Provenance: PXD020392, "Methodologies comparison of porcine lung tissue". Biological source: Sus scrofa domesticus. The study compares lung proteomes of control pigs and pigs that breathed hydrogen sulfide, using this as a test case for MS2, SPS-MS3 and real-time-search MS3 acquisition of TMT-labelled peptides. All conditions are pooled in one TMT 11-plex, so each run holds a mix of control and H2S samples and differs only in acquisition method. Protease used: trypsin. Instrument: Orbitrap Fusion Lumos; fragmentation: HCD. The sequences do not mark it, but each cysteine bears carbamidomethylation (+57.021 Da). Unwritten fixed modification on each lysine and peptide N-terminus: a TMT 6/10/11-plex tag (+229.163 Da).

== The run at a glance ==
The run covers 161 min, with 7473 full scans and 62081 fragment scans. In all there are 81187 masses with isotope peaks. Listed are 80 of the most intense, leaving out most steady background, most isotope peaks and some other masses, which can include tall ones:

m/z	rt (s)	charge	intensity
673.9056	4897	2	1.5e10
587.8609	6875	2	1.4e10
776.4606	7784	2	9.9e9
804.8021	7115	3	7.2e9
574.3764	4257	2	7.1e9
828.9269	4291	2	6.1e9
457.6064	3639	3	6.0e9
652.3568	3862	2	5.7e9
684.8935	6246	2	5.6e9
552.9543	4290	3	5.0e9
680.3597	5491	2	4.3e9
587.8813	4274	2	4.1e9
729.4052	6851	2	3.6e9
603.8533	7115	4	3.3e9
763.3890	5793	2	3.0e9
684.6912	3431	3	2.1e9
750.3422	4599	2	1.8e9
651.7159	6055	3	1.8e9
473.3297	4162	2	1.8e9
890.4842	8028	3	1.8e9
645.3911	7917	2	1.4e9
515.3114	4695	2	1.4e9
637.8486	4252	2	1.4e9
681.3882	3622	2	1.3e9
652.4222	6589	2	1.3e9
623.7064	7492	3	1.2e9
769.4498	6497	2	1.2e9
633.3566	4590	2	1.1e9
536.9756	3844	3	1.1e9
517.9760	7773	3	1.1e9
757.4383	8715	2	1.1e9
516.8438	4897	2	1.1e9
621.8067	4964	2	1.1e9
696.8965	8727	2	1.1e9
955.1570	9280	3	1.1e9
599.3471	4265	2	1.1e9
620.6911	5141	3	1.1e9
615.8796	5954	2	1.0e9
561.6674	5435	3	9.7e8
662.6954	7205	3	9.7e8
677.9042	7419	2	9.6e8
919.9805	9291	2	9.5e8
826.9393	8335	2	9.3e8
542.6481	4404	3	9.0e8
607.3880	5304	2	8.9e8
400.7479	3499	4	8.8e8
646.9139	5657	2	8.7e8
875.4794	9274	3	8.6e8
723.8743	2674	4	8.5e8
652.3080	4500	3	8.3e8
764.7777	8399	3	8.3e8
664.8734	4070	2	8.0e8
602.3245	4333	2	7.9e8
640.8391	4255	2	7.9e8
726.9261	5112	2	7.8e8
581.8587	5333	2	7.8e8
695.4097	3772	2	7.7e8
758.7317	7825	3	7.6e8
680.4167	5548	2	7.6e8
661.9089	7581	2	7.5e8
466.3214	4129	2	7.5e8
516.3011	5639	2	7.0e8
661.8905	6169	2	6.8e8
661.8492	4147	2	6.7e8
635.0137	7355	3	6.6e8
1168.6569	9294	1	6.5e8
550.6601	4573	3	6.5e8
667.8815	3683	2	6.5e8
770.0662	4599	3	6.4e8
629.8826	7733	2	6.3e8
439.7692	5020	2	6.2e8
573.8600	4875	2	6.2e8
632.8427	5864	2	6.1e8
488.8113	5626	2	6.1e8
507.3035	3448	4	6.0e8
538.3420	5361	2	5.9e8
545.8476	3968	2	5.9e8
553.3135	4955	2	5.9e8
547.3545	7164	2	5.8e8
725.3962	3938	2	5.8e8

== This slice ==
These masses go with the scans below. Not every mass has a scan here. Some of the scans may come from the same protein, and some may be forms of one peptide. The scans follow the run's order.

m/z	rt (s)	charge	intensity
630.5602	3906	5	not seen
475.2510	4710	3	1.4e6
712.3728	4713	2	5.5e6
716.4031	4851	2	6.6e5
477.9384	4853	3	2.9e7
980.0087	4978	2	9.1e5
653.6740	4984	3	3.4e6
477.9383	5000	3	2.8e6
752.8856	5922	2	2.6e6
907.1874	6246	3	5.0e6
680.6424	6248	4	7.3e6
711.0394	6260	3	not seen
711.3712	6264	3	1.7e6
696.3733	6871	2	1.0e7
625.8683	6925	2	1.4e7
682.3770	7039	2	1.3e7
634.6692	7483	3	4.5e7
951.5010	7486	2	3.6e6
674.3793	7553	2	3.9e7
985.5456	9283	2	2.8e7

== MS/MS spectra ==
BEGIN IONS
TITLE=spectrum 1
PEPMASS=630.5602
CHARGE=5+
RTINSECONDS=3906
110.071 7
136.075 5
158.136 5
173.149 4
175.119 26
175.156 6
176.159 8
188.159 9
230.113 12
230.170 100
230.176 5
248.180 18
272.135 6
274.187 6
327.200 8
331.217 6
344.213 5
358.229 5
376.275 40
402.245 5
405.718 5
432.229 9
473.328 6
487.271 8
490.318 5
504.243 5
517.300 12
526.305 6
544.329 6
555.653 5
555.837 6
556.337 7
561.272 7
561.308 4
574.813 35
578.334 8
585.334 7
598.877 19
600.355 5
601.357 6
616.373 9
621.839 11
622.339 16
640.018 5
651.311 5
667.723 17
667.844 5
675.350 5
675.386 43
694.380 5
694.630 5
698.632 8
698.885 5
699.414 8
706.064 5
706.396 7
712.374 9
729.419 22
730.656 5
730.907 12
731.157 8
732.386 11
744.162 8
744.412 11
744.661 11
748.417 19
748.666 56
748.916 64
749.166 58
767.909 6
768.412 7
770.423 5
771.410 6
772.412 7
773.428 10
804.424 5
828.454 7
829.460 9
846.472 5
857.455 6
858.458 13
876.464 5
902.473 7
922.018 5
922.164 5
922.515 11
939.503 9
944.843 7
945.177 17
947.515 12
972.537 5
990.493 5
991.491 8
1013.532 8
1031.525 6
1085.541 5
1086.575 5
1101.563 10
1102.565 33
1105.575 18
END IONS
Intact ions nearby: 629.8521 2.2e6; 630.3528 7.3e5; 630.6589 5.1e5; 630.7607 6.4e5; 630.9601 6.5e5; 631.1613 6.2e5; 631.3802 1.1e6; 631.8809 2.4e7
Interpreted peaks: {"376.275": "y1", "578.334": "y3", "675.386": "y4", "616.373": "y7^2", "729.419": "y9^2", "667.723": "y12^3", "706.064": "y13^3", "744.412": "y14^3", "331.217": "b1", "561.308": "b3", "517.300": "b5^2", "574.813": "b6^2", "667.844": "b8^2", "846.472": "b9^2", "640.018": "b11^3", "230.170": "intact tag", "706.396": "y13^3 M+1"}
Peptide call: TTEKDDGEKPEAQKPSDK - firm, 99%

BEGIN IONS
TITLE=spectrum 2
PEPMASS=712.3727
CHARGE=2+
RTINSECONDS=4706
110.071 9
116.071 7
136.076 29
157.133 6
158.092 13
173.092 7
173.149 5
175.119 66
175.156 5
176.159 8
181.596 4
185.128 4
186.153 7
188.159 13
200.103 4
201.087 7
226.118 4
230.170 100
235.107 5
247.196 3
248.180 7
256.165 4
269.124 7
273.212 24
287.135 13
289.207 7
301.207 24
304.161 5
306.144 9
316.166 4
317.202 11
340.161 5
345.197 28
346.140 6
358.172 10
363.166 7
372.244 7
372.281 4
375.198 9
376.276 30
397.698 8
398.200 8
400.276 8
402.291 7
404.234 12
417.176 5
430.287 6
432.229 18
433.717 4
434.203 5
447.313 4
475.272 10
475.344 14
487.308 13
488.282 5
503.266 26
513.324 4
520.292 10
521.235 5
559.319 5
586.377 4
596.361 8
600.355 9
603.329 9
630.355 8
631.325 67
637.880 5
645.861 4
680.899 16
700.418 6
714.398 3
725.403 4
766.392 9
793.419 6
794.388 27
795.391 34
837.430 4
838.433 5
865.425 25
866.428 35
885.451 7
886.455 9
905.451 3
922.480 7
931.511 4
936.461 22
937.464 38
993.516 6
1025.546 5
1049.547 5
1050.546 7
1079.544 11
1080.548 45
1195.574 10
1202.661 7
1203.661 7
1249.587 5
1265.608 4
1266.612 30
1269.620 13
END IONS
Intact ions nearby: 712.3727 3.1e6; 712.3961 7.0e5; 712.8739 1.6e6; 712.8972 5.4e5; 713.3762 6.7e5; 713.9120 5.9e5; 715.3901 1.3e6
Interpreted peaks: {"175.119": "y1", "304.161": "y2", "375.198": "y3", "488.282": "y4", "559.319": "y5", "630.355": "y6", "793.419": "y7", "1079.544": "y10", "345.197": "b1", "432.229": "b2", "503.266": "b3", "631.325": "b4", "794.388": "b5", "865.425": "b6", "936.461": "b7", "1049.547": "b8", "158.092": "y1-17", "287.135": "y2-17", "358.172": "y3-17", "317.202": "a1", "404.234": "a2", "475.272": "a3", "603.329": "a4", "766.392": "a5", "837.430": "a6", "256.165": "int(AAI)", "306.144": "int(YAA)", "363.166": "int(AQY)", "434.203": "int(AQYA)", "136.076": "imm. Y", "230.170": "intact tag"}
Peptide call: DSAQYAAIAER - firm, 99%

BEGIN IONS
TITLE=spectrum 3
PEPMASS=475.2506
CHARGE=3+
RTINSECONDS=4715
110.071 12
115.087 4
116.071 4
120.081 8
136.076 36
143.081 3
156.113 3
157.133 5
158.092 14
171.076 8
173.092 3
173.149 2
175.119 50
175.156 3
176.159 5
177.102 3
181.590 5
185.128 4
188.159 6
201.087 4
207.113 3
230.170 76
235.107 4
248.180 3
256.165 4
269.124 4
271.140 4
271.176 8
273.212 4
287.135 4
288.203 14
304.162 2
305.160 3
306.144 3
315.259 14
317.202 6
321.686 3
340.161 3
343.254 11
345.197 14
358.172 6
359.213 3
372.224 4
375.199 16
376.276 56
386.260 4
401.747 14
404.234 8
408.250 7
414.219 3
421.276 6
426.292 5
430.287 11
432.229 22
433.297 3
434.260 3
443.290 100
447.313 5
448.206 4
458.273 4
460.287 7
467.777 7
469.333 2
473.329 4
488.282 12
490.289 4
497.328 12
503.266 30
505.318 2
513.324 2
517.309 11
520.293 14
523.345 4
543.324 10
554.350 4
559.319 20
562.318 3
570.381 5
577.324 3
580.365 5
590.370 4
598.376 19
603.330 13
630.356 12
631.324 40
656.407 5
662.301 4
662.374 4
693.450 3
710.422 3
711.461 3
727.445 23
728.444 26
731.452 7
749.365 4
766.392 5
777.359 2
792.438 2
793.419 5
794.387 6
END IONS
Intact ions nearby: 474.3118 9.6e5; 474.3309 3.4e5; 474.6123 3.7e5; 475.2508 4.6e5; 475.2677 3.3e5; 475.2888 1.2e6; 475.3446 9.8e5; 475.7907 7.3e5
Same neutral mass as scan 2, at another charge and at about the same time. The peaks in common include that scan's b5, y1, y2, y3, y4, y5, y6 and y7.
Interpreted peaks: {"175.119": "y1", "304.162": "y2", "375.199": "y3", "488.282": "y4", "559.319": "y5", "630.356": "y6", "793.419": "y7", "345.197": "b1", "432.229": "b2", "503.266": "b3", "631.324": "b4", "794.387": "b5", "158.092": "y1-17", "287.135": "y2-17", "358.172": "y3-17", "414.219": "b2-18", "777.359": "b5-17", "317.202": "a1", "404.234": "a2", "603.330": "a4", "766.392": "a5", "256.165": "int(AAI)", "306.144": "int(YAA)", "136.076": "imm. Y", "230.170": "intact tag"}
Peptide call: DSAQYAAIAER - firm, 99%

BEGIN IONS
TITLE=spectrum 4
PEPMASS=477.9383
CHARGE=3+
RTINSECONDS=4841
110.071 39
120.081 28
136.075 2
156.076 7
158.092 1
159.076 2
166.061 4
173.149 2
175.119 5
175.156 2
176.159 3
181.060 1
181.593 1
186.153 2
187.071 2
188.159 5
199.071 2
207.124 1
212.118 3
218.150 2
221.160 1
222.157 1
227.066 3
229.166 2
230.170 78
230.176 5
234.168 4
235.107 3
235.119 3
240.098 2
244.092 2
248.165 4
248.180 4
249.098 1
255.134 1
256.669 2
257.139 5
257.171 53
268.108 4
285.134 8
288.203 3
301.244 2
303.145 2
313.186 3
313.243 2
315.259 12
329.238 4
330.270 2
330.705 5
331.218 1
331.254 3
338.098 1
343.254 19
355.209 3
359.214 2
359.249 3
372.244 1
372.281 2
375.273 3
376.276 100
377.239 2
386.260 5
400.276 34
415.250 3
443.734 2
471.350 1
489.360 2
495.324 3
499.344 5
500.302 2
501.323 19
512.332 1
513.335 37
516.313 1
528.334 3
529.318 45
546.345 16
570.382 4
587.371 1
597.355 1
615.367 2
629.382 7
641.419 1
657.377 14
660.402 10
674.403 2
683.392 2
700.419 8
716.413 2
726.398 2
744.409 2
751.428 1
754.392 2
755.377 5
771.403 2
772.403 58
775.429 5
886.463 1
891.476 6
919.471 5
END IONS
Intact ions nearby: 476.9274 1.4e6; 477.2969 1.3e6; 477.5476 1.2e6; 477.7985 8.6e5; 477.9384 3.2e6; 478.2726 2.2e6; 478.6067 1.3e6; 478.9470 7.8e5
Interpreted peaks: {"376.276": "y1", "513.335": "y2", "257.171": "y2^2", "657.377": "y4", "772.403": "y5", "329.238": "b1", "400.276": "b2", "660.402": "b4", "775.429": "b5", "919.471": "b7", "359.249": "y1-17", "495.324": "y2-18", "754.392": "y5-18", "755.377": "y5-17", "301.244": "a1", "372.281": "a2", "891.476": "a7", "110.071": "imm. H", "230.170": "intact tag"}
Peptide call: VAM[Oxidation]LDGSHK - good, 90%
Likely also present: VAVAAASKPHVEIR, 4+, precursor 477.30. Ions: y1 175.119, y2 288.203, b3 499.344, y4 516.313, b4 570.382, b5 641.419

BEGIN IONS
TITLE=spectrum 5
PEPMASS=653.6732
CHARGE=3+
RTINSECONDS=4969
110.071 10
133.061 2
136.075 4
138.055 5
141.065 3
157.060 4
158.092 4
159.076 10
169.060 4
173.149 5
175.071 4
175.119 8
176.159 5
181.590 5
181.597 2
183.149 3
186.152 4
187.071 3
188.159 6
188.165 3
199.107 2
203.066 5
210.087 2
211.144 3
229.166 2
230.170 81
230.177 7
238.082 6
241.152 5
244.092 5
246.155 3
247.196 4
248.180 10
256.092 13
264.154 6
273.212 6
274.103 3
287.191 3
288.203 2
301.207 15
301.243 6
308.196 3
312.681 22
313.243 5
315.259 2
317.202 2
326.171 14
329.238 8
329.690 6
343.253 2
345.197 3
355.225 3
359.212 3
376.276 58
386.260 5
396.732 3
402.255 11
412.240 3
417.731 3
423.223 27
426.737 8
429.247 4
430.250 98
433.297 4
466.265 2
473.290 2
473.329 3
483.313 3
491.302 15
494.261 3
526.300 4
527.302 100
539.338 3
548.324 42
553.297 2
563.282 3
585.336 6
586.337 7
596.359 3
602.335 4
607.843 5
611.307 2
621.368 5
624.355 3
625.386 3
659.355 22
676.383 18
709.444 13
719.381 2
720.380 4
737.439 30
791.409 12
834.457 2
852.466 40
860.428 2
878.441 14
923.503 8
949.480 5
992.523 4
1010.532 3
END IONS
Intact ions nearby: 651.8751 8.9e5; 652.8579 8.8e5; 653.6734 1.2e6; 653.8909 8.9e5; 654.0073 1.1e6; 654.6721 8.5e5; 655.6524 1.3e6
Interpreted peaks: {"376.276": "y1", "491.302": "y2", "246.155": "y2^2", "548.324": "y3", "676.383": "y4", "791.409": "y5", "878.441": "y6", "949.480": "y7", "301.207": "b1", "430.250": "b2", "527.302": "b3", "624.355": "b4", "737.439": "b5", "852.466": "b6", "923.503": "b7", "1010.532": "b8", "473.290": "y2-18", "659.355": "y4-17", "329.690": "y4-18^2", "860.428": "y6-18", "412.240": "b2-18", "834.457": "b6-18", "992.523": "b8-18", "273.212": "a1", "402.255": "a2", "596.359": "a4", "709.444": "a5", "141.065": "int(AS-18)", "159.076": "int(AS)", "175.071": "int(SD-28)", "183.149": "int(PL-28)", "187.071": "int(N[Deamidated]A)", "203.066": "int(SD)", "211.144": "int(PL)", "244.092": "int(DQ)", "256.092": "int(N[Deamidated]AS-18)", "274.103": "int(N[Deamidated]AS)", "308.196": "int(PPL)", "326.171": "int(PLN[Deamidated])", "423.223": "int(PPLN[Deamidated])", "494.261": "int(PPLN[Deamidated]A)", "230.170": "intact tag"}
Peptide call: AEPPLN[Deamidated]ASASDQGDK - firm, 99%

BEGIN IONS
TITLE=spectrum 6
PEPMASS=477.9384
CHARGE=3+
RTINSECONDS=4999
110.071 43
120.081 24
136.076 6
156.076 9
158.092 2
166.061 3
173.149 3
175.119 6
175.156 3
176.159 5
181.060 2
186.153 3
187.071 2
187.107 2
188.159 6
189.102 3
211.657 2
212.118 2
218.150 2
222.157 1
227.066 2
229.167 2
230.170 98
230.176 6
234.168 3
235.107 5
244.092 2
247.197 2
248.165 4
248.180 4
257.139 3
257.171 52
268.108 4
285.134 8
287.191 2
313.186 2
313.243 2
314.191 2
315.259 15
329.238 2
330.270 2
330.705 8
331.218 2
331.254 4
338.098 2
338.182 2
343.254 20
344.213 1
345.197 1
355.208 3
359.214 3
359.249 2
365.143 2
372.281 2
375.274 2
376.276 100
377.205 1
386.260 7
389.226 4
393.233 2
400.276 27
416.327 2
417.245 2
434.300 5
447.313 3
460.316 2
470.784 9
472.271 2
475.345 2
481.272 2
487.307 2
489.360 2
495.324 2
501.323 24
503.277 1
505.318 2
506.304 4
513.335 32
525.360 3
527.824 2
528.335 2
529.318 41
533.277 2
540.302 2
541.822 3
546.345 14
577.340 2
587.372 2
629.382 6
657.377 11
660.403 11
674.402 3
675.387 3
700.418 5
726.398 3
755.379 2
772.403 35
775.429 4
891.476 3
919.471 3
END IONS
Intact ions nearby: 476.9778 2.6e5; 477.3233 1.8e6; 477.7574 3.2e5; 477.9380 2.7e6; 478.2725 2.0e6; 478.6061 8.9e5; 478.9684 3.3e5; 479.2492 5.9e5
The same precursor as scan 4, but 3 min later. Recurring here: that scan's b4, b5, b7, y1, y2, y2^2, y4 and y5.
Interpreted peaks: {"376.276": "y1", "513.335": "y2", "257.171": "y2^2", "657.377": "y4", "772.403": "y5", "329.238": "b1", "400.276": "b2", "660.403": "b4", "775.429": "b5", "919.471": "b7", "359.249": "y1-17", "495.324": "y2-18", "755.379": "y5-17", "372.281": "a2", "891.476": "a7", "472.271": "prec-17^3", "110.071": "imm. H", "230.170": "intact tag"}
Peptide call: VAM[Oxidation]LDGSHK - good, 95%

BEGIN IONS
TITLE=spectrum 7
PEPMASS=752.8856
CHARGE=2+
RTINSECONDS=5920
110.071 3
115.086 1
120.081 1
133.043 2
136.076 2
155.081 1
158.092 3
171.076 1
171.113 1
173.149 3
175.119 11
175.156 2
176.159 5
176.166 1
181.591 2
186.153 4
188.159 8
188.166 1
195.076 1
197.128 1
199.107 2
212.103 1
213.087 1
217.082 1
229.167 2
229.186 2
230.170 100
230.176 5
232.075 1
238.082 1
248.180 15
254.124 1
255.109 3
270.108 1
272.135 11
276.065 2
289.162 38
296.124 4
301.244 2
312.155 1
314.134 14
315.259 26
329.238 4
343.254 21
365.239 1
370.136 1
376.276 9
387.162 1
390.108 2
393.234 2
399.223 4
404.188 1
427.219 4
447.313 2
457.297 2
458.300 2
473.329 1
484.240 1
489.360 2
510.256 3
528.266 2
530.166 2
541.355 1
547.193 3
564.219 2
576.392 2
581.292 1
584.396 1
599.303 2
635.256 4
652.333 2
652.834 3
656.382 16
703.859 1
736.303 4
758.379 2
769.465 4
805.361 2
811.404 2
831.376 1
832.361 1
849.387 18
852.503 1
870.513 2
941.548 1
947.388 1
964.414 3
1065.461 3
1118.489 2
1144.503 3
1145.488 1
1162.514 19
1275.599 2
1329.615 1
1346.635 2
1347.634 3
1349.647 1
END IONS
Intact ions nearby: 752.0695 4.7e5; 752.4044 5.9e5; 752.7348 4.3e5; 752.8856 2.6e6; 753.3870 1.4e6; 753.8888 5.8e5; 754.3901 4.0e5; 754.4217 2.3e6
Interpreted peaks: {"175.119": "y1", "289.162": "y2", "404.188": "y3", "564.219": "y4", "635.256": "y5", "736.303": "y6", "849.387": "y7", "964.414": "y8", "1065.461": "y9", "1162.514": "y10", "343.254": "b1", "541.355": "b3", "656.382": "b4", "769.465": "b5", "870.513": "b6", "941.548": "b7", "158.092": "y1-17", "272.135": "y2-17", "387.162": "y3-17", "547.193": "y4-17", "831.376": "y7-18", "832.361": "y7-17", "947.388": "y8-17", "1144.503": "y10-18", "1145.488": "y10-17", "852.503": "b6-18", "315.259": "a1", "171.113": "int(PT-28)", "199.107": "int(PT)", "217.082": "int(TD)", "232.075": "int(AC)", "276.065": "int(CD)", "296.124": "int(PTD-18)", "314.134": "int(PTD)", "390.108": "int(CDN)", "427.219": "int(PTDL)", "528.266": "int(PTDLT)", "599.303": "int(PTDLTA)", "133.043": "imm. C(cam)", "230.170": "intact tag"}
Peptide call: LPTDLTACDNR - firm, 99%

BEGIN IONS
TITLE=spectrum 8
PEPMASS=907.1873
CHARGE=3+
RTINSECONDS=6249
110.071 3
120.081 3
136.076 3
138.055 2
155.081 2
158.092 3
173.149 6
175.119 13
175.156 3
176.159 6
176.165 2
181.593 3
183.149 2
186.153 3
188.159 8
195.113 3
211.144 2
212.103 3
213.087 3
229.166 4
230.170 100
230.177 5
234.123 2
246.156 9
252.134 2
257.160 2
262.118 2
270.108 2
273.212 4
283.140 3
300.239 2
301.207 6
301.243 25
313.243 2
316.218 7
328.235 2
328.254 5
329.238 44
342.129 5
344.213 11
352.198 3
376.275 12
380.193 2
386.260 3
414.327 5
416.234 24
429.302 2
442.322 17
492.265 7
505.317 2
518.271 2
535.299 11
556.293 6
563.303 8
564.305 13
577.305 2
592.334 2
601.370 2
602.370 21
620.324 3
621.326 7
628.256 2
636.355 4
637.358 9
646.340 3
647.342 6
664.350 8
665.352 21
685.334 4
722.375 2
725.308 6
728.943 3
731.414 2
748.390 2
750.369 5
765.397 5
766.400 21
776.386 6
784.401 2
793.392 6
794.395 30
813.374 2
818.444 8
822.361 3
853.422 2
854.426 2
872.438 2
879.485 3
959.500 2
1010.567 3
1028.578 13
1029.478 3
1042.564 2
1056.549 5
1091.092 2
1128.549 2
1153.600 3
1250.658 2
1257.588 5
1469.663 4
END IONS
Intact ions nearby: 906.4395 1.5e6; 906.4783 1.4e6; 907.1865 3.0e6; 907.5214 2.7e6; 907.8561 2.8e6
Interpreted peaks: {"376.275": "y1", "505.317": "y2", "602.370": "y3", "731.414": "y4", "818.444": "y5", "1028.578": "y7", "728.943": "y9^2", "1042.564": "y15^2", "1091.092": "y16^2", "329.238": "b1", "442.322": "b2", "1010.567": "y7-18", "301.243": "a1", "414.327": "a2", "252.134": "int(PPG)", "283.140": "int(PGQ)", "380.193": "int(PPGQ)", "628.256": "int(PGQTED)", "230.170": "intact tag"}
Peptide call: VIPPPGQTEDAKPISEPEK - firm, 99%

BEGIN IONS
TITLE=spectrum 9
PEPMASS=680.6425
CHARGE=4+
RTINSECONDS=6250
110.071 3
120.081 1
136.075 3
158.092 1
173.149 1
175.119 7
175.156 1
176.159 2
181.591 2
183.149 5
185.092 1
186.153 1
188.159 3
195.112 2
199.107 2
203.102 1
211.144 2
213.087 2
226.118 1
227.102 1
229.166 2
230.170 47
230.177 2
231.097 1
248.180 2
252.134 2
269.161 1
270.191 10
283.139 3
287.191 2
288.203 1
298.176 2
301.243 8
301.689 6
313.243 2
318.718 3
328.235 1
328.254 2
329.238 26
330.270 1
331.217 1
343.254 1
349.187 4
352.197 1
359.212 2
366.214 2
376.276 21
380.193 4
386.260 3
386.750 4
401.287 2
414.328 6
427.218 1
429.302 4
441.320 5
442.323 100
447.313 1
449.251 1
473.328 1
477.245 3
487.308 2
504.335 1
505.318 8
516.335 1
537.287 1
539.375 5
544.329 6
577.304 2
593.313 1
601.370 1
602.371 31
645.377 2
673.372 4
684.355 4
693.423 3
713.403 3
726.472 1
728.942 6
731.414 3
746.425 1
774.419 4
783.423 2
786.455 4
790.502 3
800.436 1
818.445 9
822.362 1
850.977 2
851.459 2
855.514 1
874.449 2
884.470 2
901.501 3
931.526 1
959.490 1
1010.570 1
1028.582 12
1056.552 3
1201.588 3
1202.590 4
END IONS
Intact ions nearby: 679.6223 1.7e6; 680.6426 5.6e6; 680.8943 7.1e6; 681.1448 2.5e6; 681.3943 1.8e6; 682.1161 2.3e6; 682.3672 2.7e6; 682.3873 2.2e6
The same neutral mass as scan 8, in a different charge state and at about the same time. The peaks in common include scan 8's b2, y1, y2, y3, y4, y5, y7 and y9^2.
Interpreted peaks: {"376.276": "y1", "505.318": "y2", "602.371": "y3", "301.689": "y3^2", "731.414": "y4", "366.214": "y4^2", "818.445": "y5", "931.526": "y6", "1028.582": "y7", "693.423": "y8^2", "728.942": "y9^2", "786.455": "y10^2", "850.977": "y11^2", "901.501": "y12^2", "329.238": "b1", "442.323": "b2", "539.375": "b3", "790.502": "b6", "487.308": "y2-18", "713.403": "y4-18", "800.436": "y5-18", "1010.570": "y7-18", "301.243": "a1", "414.328": "a2", "183.149": "int(IP-28)", "195.112": "int(PP)", "199.107": "int(EP-28)", "203.102": "int(TE-28)", "211.144": "int(IP)", "213.087": "int(TE-18)", "227.102": "int(EP)", "231.097": "int(TE)", "252.134": "int(PPG)", "283.139": "int(PGQ)", "298.176": "int(PIS)", "349.187": "int(PPPG)", "380.193": "int(PPGQ)", "427.218": "int(PISE)", "429.302": "int(AK)", "477.245": "int(PPPGQ)", "544.329": "int(DAK)", "673.372": "int(EDAK)", "230.170": "intact tag"}
Peptide call: VIPPPGQTEDAKPISEPEK - firm, 99%

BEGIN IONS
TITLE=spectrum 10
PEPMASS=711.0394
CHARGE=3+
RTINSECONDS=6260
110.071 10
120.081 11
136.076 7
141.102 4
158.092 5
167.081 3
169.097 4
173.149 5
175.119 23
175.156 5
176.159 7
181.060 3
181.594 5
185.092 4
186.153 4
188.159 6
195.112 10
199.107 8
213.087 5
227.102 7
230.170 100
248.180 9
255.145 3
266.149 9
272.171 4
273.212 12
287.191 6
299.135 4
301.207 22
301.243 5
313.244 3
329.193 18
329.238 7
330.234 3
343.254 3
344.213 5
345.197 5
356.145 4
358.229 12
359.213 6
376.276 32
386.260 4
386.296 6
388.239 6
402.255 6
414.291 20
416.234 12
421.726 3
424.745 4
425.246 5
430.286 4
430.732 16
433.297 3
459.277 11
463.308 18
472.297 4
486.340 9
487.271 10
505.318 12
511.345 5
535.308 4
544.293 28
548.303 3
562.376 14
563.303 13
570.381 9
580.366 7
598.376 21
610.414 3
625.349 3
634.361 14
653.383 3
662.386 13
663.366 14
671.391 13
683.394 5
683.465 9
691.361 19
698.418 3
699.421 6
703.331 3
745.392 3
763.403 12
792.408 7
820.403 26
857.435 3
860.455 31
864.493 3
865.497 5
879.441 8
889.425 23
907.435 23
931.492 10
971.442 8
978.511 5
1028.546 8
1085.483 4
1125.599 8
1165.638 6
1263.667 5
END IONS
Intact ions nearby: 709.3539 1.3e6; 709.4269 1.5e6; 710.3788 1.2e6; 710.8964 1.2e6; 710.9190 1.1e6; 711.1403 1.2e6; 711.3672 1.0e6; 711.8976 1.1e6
Interpreted peaks: {"376.276": "y1", "505.318": "y2", "634.361": "y3", "763.403": "y4", "860.455": "y5", "430.732": "y5^2", "931.492": "y6", "1028.546": "y7", "1125.599": "y8", "563.303": "y8^2", "287.191": "b1", "416.234": "b2", "487.271": "b3", "544.293": "b4", "691.361": "b5", "820.403": "b6", "907.435": "b7", "745.392": "y4-18", "421.726": "y5-18^2", "889.425": "b7-18", "388.239": "a2", "459.277": "a3", "663.366": "a5", "792.408": "a6", "879.441": "a7", "266.149": "int(PPA)", "356.145": "int(PEE)", "120.081": "imm. F", "230.170": "intact tag"}
Peptide call: GEAGFESVPPAPEEEK - firm, 99%

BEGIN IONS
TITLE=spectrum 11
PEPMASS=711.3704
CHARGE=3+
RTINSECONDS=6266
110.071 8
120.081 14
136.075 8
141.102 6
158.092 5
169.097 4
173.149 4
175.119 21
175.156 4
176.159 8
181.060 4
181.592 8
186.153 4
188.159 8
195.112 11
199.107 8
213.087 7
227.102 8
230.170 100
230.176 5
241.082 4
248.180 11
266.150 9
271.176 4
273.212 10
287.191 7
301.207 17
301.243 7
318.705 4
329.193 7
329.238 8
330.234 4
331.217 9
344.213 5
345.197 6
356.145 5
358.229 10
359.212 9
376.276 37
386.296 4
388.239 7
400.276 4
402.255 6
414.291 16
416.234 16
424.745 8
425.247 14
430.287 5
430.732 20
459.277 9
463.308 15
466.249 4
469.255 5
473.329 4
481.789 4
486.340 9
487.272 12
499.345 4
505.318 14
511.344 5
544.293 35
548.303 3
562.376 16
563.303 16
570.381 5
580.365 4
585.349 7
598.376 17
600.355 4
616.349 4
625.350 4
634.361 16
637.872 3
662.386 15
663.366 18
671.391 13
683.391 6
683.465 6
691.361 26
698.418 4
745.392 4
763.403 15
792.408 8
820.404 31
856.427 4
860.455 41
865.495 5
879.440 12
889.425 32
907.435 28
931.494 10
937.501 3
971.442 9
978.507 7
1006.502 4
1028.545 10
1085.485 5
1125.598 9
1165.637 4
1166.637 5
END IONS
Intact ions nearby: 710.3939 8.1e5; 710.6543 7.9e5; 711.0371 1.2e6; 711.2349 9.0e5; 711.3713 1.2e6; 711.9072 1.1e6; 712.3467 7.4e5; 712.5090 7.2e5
Interpreted peaks: {"376.276": "y1", "505.318": "y2", "634.361": "y3", "763.403": "y4", "860.455": "y5", "430.732": "y5^2", "931.494": "y6", "466.249": "y6^2", "1028.545": "y7", "1125.598": "y8", "563.303": "y8^2", "287.191": "b1", "416.234": "b2", "487.272": "b3", "544.293": "b4", "691.361": "b5", "820.404": "b6", "907.435": "b7", "1006.502": "b8", "616.349": "y3-18", "745.392": "y4-18", "889.425": "b7-18", "388.239": "a2", "459.277": "a3", "663.366": "a5", "792.408": "a6", "879.440": "a7", "978.507": "a8", "266.150": "int(PPA)", "356.145": "int(PEE)", "120.081": "imm. F", "230.170": "intact tag"}
Peptide call: GEAGFESVPPAPEEEK with an M+1 precursor - firm, 99%

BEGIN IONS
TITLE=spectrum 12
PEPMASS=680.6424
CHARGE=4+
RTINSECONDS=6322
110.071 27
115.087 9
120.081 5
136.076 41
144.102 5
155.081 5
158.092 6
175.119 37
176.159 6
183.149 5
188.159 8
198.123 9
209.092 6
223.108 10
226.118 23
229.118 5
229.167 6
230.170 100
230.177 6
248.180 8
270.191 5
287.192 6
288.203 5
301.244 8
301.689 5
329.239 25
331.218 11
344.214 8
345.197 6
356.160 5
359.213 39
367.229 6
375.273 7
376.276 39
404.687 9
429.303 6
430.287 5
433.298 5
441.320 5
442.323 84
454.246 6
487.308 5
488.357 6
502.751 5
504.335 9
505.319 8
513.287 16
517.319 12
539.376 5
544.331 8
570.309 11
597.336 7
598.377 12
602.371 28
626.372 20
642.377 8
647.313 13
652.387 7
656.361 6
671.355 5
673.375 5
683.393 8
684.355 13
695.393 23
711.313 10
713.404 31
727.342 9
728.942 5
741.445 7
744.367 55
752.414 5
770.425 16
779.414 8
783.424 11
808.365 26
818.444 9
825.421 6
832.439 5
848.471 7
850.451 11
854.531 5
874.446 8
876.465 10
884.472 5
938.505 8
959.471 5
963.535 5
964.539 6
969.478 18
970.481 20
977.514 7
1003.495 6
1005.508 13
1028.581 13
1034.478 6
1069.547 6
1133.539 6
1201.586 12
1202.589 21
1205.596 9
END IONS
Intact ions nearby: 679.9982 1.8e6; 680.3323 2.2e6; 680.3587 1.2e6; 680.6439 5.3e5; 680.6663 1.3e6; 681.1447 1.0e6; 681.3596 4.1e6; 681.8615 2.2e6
Same precursor as scan 9. Shared peaks include scan 9's b3, y1, y2, y3, y3^2, y5, y7 and y9^2.
Interpreted peaks: {"376.276": "y1", "505.319": "y2", "602.371": "y3", "301.689": "y3^2", "818.444": "y5", "1028.581": "y7", "728.942": "y9^2", "329.239": "b1", "442.323": "b2", "539.376": "b3", "487.308": "y2-18", "713.404": "y4-18", "301.244": "a1", "544.331": "int(DAK)", "673.375": "int(EDAK)", "230.170": "intact tag"}
Peptide call: VIPPPGQTEDAKPISEPEK - firm, 99%
Likely also present: EPGLSYEPQPPYM[Oxidation]ER, 3+, precursor 680.00. Ions: y1 175.119, b3 513.287, b4 626.372, y5 711.313, y6 808.365, b6 876.465, b7 1005.508

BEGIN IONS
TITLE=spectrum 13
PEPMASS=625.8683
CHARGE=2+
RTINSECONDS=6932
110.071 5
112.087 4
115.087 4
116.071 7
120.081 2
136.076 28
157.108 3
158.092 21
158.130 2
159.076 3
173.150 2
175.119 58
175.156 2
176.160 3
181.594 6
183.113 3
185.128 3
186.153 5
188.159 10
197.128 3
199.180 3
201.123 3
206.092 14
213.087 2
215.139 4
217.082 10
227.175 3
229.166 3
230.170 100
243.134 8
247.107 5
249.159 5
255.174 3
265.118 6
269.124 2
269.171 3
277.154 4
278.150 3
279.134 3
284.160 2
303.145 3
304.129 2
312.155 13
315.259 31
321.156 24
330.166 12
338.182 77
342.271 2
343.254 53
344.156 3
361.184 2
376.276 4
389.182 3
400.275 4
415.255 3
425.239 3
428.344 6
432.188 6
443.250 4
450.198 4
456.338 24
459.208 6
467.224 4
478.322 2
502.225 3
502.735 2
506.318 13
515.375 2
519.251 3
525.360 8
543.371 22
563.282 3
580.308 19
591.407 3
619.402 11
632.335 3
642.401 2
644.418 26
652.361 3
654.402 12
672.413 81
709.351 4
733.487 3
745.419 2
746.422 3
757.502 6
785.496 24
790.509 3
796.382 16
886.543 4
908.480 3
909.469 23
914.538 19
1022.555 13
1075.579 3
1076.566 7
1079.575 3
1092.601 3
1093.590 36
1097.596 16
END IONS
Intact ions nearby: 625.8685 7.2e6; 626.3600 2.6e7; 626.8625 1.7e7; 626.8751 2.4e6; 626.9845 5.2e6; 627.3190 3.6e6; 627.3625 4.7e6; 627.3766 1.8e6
Interpreted peaks: {"175.119": "y1", "361.184": "y3", "519.251": "y5", "632.335": "y6", "745.419": "y7", "908.480": "y8", "343.254": "b1", "506.318": "b2", "619.402": "b3", "157.108": "y1-18", "158.092": "y1-17", "344.156": "y3-17", "502.225": "y5-17", "315.259": "a1", "478.322": "a2", "591.407": "a3", "112.087": "imm. R-17", "136.076": "imm. Y", "230.170": "intact tag"}
Peptide call: LYLIGTGER - firm, 99%
Likely also present: LISEIEYR, 2+, precursor 626.36. Ions: y2 338.182, b2 456.338, y3 467.224, b3 543.371, y4 580.308, b4 672.413, y5 709.351, b5 785.496, y6 796.382, y7 909.469, b6 914.538

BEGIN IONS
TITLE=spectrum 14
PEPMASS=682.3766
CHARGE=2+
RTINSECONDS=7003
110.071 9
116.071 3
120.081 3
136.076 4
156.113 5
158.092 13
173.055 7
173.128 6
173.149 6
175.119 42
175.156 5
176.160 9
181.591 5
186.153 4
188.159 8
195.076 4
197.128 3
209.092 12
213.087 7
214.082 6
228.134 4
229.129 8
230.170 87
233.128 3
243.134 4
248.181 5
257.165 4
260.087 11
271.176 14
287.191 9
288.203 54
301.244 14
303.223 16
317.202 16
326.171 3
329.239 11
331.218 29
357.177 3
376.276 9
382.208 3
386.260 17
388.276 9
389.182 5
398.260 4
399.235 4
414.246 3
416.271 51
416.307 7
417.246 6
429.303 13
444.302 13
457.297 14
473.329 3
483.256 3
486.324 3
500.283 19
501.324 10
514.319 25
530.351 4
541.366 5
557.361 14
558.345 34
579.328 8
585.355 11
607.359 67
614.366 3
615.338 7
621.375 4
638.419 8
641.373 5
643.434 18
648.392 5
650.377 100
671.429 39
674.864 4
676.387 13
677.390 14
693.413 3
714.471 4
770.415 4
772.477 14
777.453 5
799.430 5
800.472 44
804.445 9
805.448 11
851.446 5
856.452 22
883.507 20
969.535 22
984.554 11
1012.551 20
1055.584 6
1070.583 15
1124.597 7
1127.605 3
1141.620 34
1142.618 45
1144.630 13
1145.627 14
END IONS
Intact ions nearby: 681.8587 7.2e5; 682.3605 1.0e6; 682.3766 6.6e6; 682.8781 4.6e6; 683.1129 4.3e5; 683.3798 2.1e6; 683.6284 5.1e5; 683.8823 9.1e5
Interpreted peaks: {"175.119": "y1", "288.203": "y2", "417.246": "y3", "331.218": "b1", "444.302": "b2", "501.324": "b3", "558.345": "b4", "671.429": "b5", "800.472": "b6", "158.092": "y1-17", "271.176": "y2-17", "399.235": "y3-18", "500.283": "y4-64", "799.430": "y7-64", "856.452": "y8-64", "969.535": "y9-64", "883.507": "b7-64", "1012.551": "b8-64", "303.223": "a1", "416.307": "a2", "473.329": "a3", "530.351": "a4", "643.434": "a5", "772.477": "a6", "650.377": "prec-64^2", "228.134": "int(LGG)", "357.177": "int(GGLE)", "230.170": "intact tag"}
Peptide call: TLGGLEM[Oxidation]ELR - firm, 99%

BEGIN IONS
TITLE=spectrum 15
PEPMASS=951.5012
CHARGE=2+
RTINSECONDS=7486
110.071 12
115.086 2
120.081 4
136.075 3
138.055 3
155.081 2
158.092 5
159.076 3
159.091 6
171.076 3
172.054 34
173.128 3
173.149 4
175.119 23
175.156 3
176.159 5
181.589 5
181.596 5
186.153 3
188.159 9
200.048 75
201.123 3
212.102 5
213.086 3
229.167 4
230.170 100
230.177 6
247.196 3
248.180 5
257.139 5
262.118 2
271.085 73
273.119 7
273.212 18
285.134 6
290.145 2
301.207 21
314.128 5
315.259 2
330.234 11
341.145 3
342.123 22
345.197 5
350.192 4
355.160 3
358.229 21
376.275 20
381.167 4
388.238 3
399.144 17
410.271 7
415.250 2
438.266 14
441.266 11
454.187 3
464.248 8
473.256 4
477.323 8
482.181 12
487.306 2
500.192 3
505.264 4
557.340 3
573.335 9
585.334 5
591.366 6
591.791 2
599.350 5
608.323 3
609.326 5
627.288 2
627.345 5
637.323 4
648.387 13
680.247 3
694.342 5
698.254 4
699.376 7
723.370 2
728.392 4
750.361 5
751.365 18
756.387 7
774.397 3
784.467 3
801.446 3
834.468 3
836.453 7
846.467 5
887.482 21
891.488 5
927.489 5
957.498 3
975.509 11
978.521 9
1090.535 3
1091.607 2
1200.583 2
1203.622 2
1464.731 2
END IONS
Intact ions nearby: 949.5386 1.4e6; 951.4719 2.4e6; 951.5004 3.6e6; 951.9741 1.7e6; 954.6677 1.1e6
Interpreted peaks: {"175.119": "y1", "290.145": "y2", "846.467": "y8", "975.509": "y9", "1090.535": "y10", "1203.622": "y11", "1464.731": "y13", "301.207": "b1", "438.266": "b2", "585.334": "b3", "699.376": "b4", "927.489": "b6", "1200.583": "b9", "158.092": "y1-17", "273.119": "y2-17", "957.498": "y9-18", "591.791": "b9-18^2", "273.212": "a1", "410.271": "a2", "557.340": "a3", "110.071": "imm. H", "120.081": "imm. F", "230.170": "intact tag"}
Peptide call: AHFNLDESGVLSLDR - firm, 99%

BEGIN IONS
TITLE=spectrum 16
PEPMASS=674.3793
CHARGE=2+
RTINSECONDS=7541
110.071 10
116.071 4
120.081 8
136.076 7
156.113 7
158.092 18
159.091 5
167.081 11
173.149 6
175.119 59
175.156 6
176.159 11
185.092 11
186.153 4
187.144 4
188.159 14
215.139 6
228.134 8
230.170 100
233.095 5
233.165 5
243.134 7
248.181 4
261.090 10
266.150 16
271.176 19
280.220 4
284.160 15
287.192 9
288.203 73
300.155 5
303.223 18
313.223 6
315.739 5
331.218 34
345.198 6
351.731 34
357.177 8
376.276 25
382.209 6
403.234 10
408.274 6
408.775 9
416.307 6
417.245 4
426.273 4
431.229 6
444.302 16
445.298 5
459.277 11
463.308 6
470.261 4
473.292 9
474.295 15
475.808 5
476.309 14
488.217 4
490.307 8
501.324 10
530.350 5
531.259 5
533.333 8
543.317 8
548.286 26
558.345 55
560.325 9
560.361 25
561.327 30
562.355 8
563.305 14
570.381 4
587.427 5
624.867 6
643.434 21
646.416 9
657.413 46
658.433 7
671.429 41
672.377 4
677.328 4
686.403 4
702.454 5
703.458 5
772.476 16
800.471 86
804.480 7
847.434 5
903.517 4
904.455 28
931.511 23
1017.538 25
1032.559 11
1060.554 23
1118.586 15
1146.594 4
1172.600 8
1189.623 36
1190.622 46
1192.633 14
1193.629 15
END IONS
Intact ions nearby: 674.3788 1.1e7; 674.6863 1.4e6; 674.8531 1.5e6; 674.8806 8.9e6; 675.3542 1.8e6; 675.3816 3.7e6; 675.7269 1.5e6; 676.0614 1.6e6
Relative to scan 14, the neutral mass is about 15.99 Da lighter. Shared peaks include that scan's b2, b3, b4, b5, b6, y1, y2 and y3.
Interpreted peaks: {"175.119": "y1", "288.203": "y2", "417.245": "y3", "548.286": "y4", "677.328": "y5", "847.434": "y7", "904.455": "y8", "1017.538": "y9", "331.218": "b1", "444.302": "b2", "501.324": "b3", "558.345": "b4", "671.429": "b5", "800.471": "b6", "931.511": "b7", "1060.554": "b8", "158.092": "y1-17", "271.176": "y2-17", "531.259": "y4-17", "303.223": "a1", "416.307": "a2", "530.350": "a4", "643.434": "a5", "772.476": "a6", "903.517": "a7", "1032.559": "a8", "228.134": "int(LGG)", "300.155": "int(GLE)", "357.177": "int(GGLE)", "230.170": "intact tag"}
Peptide call: TLGGLEMELR - firm, 99%

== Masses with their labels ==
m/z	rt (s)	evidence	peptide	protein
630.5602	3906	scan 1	TTEKDDGEKPEAQKPSDK	Hypoxia up-regulated protein 1 (K9IWD4)
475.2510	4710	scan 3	DSAQYAAIAER	NudC domain-containing protein 1 (A0A8D1LG94)
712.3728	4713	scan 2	DSAQYAAIAER	NudC domain-containing protein 1 (A0A8D1LG94)
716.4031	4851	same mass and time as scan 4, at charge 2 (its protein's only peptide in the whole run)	VAM[Oxidation]LDGSHK	5-hydroxytryptamine receptor 2B (A0A8D0Q7K2) (rests on one peptide)
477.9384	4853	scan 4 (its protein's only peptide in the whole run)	VAM[Oxidation]LDGSHK	5-hydroxytryptamine receptor 2B (A0A8D0Q7K2) (rests on one peptide)
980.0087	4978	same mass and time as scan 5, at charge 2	AEPPLN[Deamidated]ASASDQGDK	Hypoxia up-regulated protein 1 (K9IWD4)
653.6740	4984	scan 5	AEPPLN[Deamidated]ASASDQGDK	Hypoxia up-regulated protein 1 (K9IWD4)
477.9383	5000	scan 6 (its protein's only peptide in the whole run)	VAM[Oxidation]LDGSHK	5-hydroxytryptamine receptor 2B (A0A8D0Q7K2) (rests on one peptide)
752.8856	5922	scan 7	LPTDLTACDNR	NudC domain-containing protein 1 (A0A8D1LG94)
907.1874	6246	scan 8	VIPPPGQTEDAKPISEPEK	Hypoxia up-regulated protein 1 (K9IWD4)
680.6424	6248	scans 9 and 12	VIPPPGQTEDAKPISEPEK	Hypoxia up-regulated protein 1 (K9IWD4)
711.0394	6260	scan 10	GEAGFESVPPAPEEEK	Hypoxia up-regulated protein 1 (K9IWD4)
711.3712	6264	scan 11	GEAGFESVPPAPEEEK with an M+1 precursor	Hypoxia up-regulated protein 1 (K9IWD4)
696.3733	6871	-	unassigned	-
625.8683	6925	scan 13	LYLIGTGER	NudC domain-containing protein 1 (A0A8D1LG94)
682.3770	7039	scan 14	TLGGLEM[Oxidation]ELR	Hypoxia up-regulated protein 1 (K9IWD4)
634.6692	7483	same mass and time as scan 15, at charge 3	AHFNLDESGVLSLDR	Hypoxia up-regulated protein 1 (K9IWD4)
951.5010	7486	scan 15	AHFNLDESGVLSLDR	Hypoxia up-regulated protein 1 (K9IWD4)
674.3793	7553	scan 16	TLGGLEMELR	Hypoxia up-regulated protein 1 (K9IWD4)
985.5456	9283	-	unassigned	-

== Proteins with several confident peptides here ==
- Scans 1, 5, 8, 9, 10, 11, 12, 14, 15 and 16: 6 peptides of Hypoxia up-regulated protein 1 (HYOU1_tv1, K9IWD4). These scans cover residues 269-278, 541-555, 652-685 and 926-959 of its 998 residues.
- Scans 2, 3, 7 and 13: 3 peptides of NudC domain-containing protein 1 (A0A8D1LG94). These scans cover residues 104-114, 136-144 and 372-382 of its 585 residues.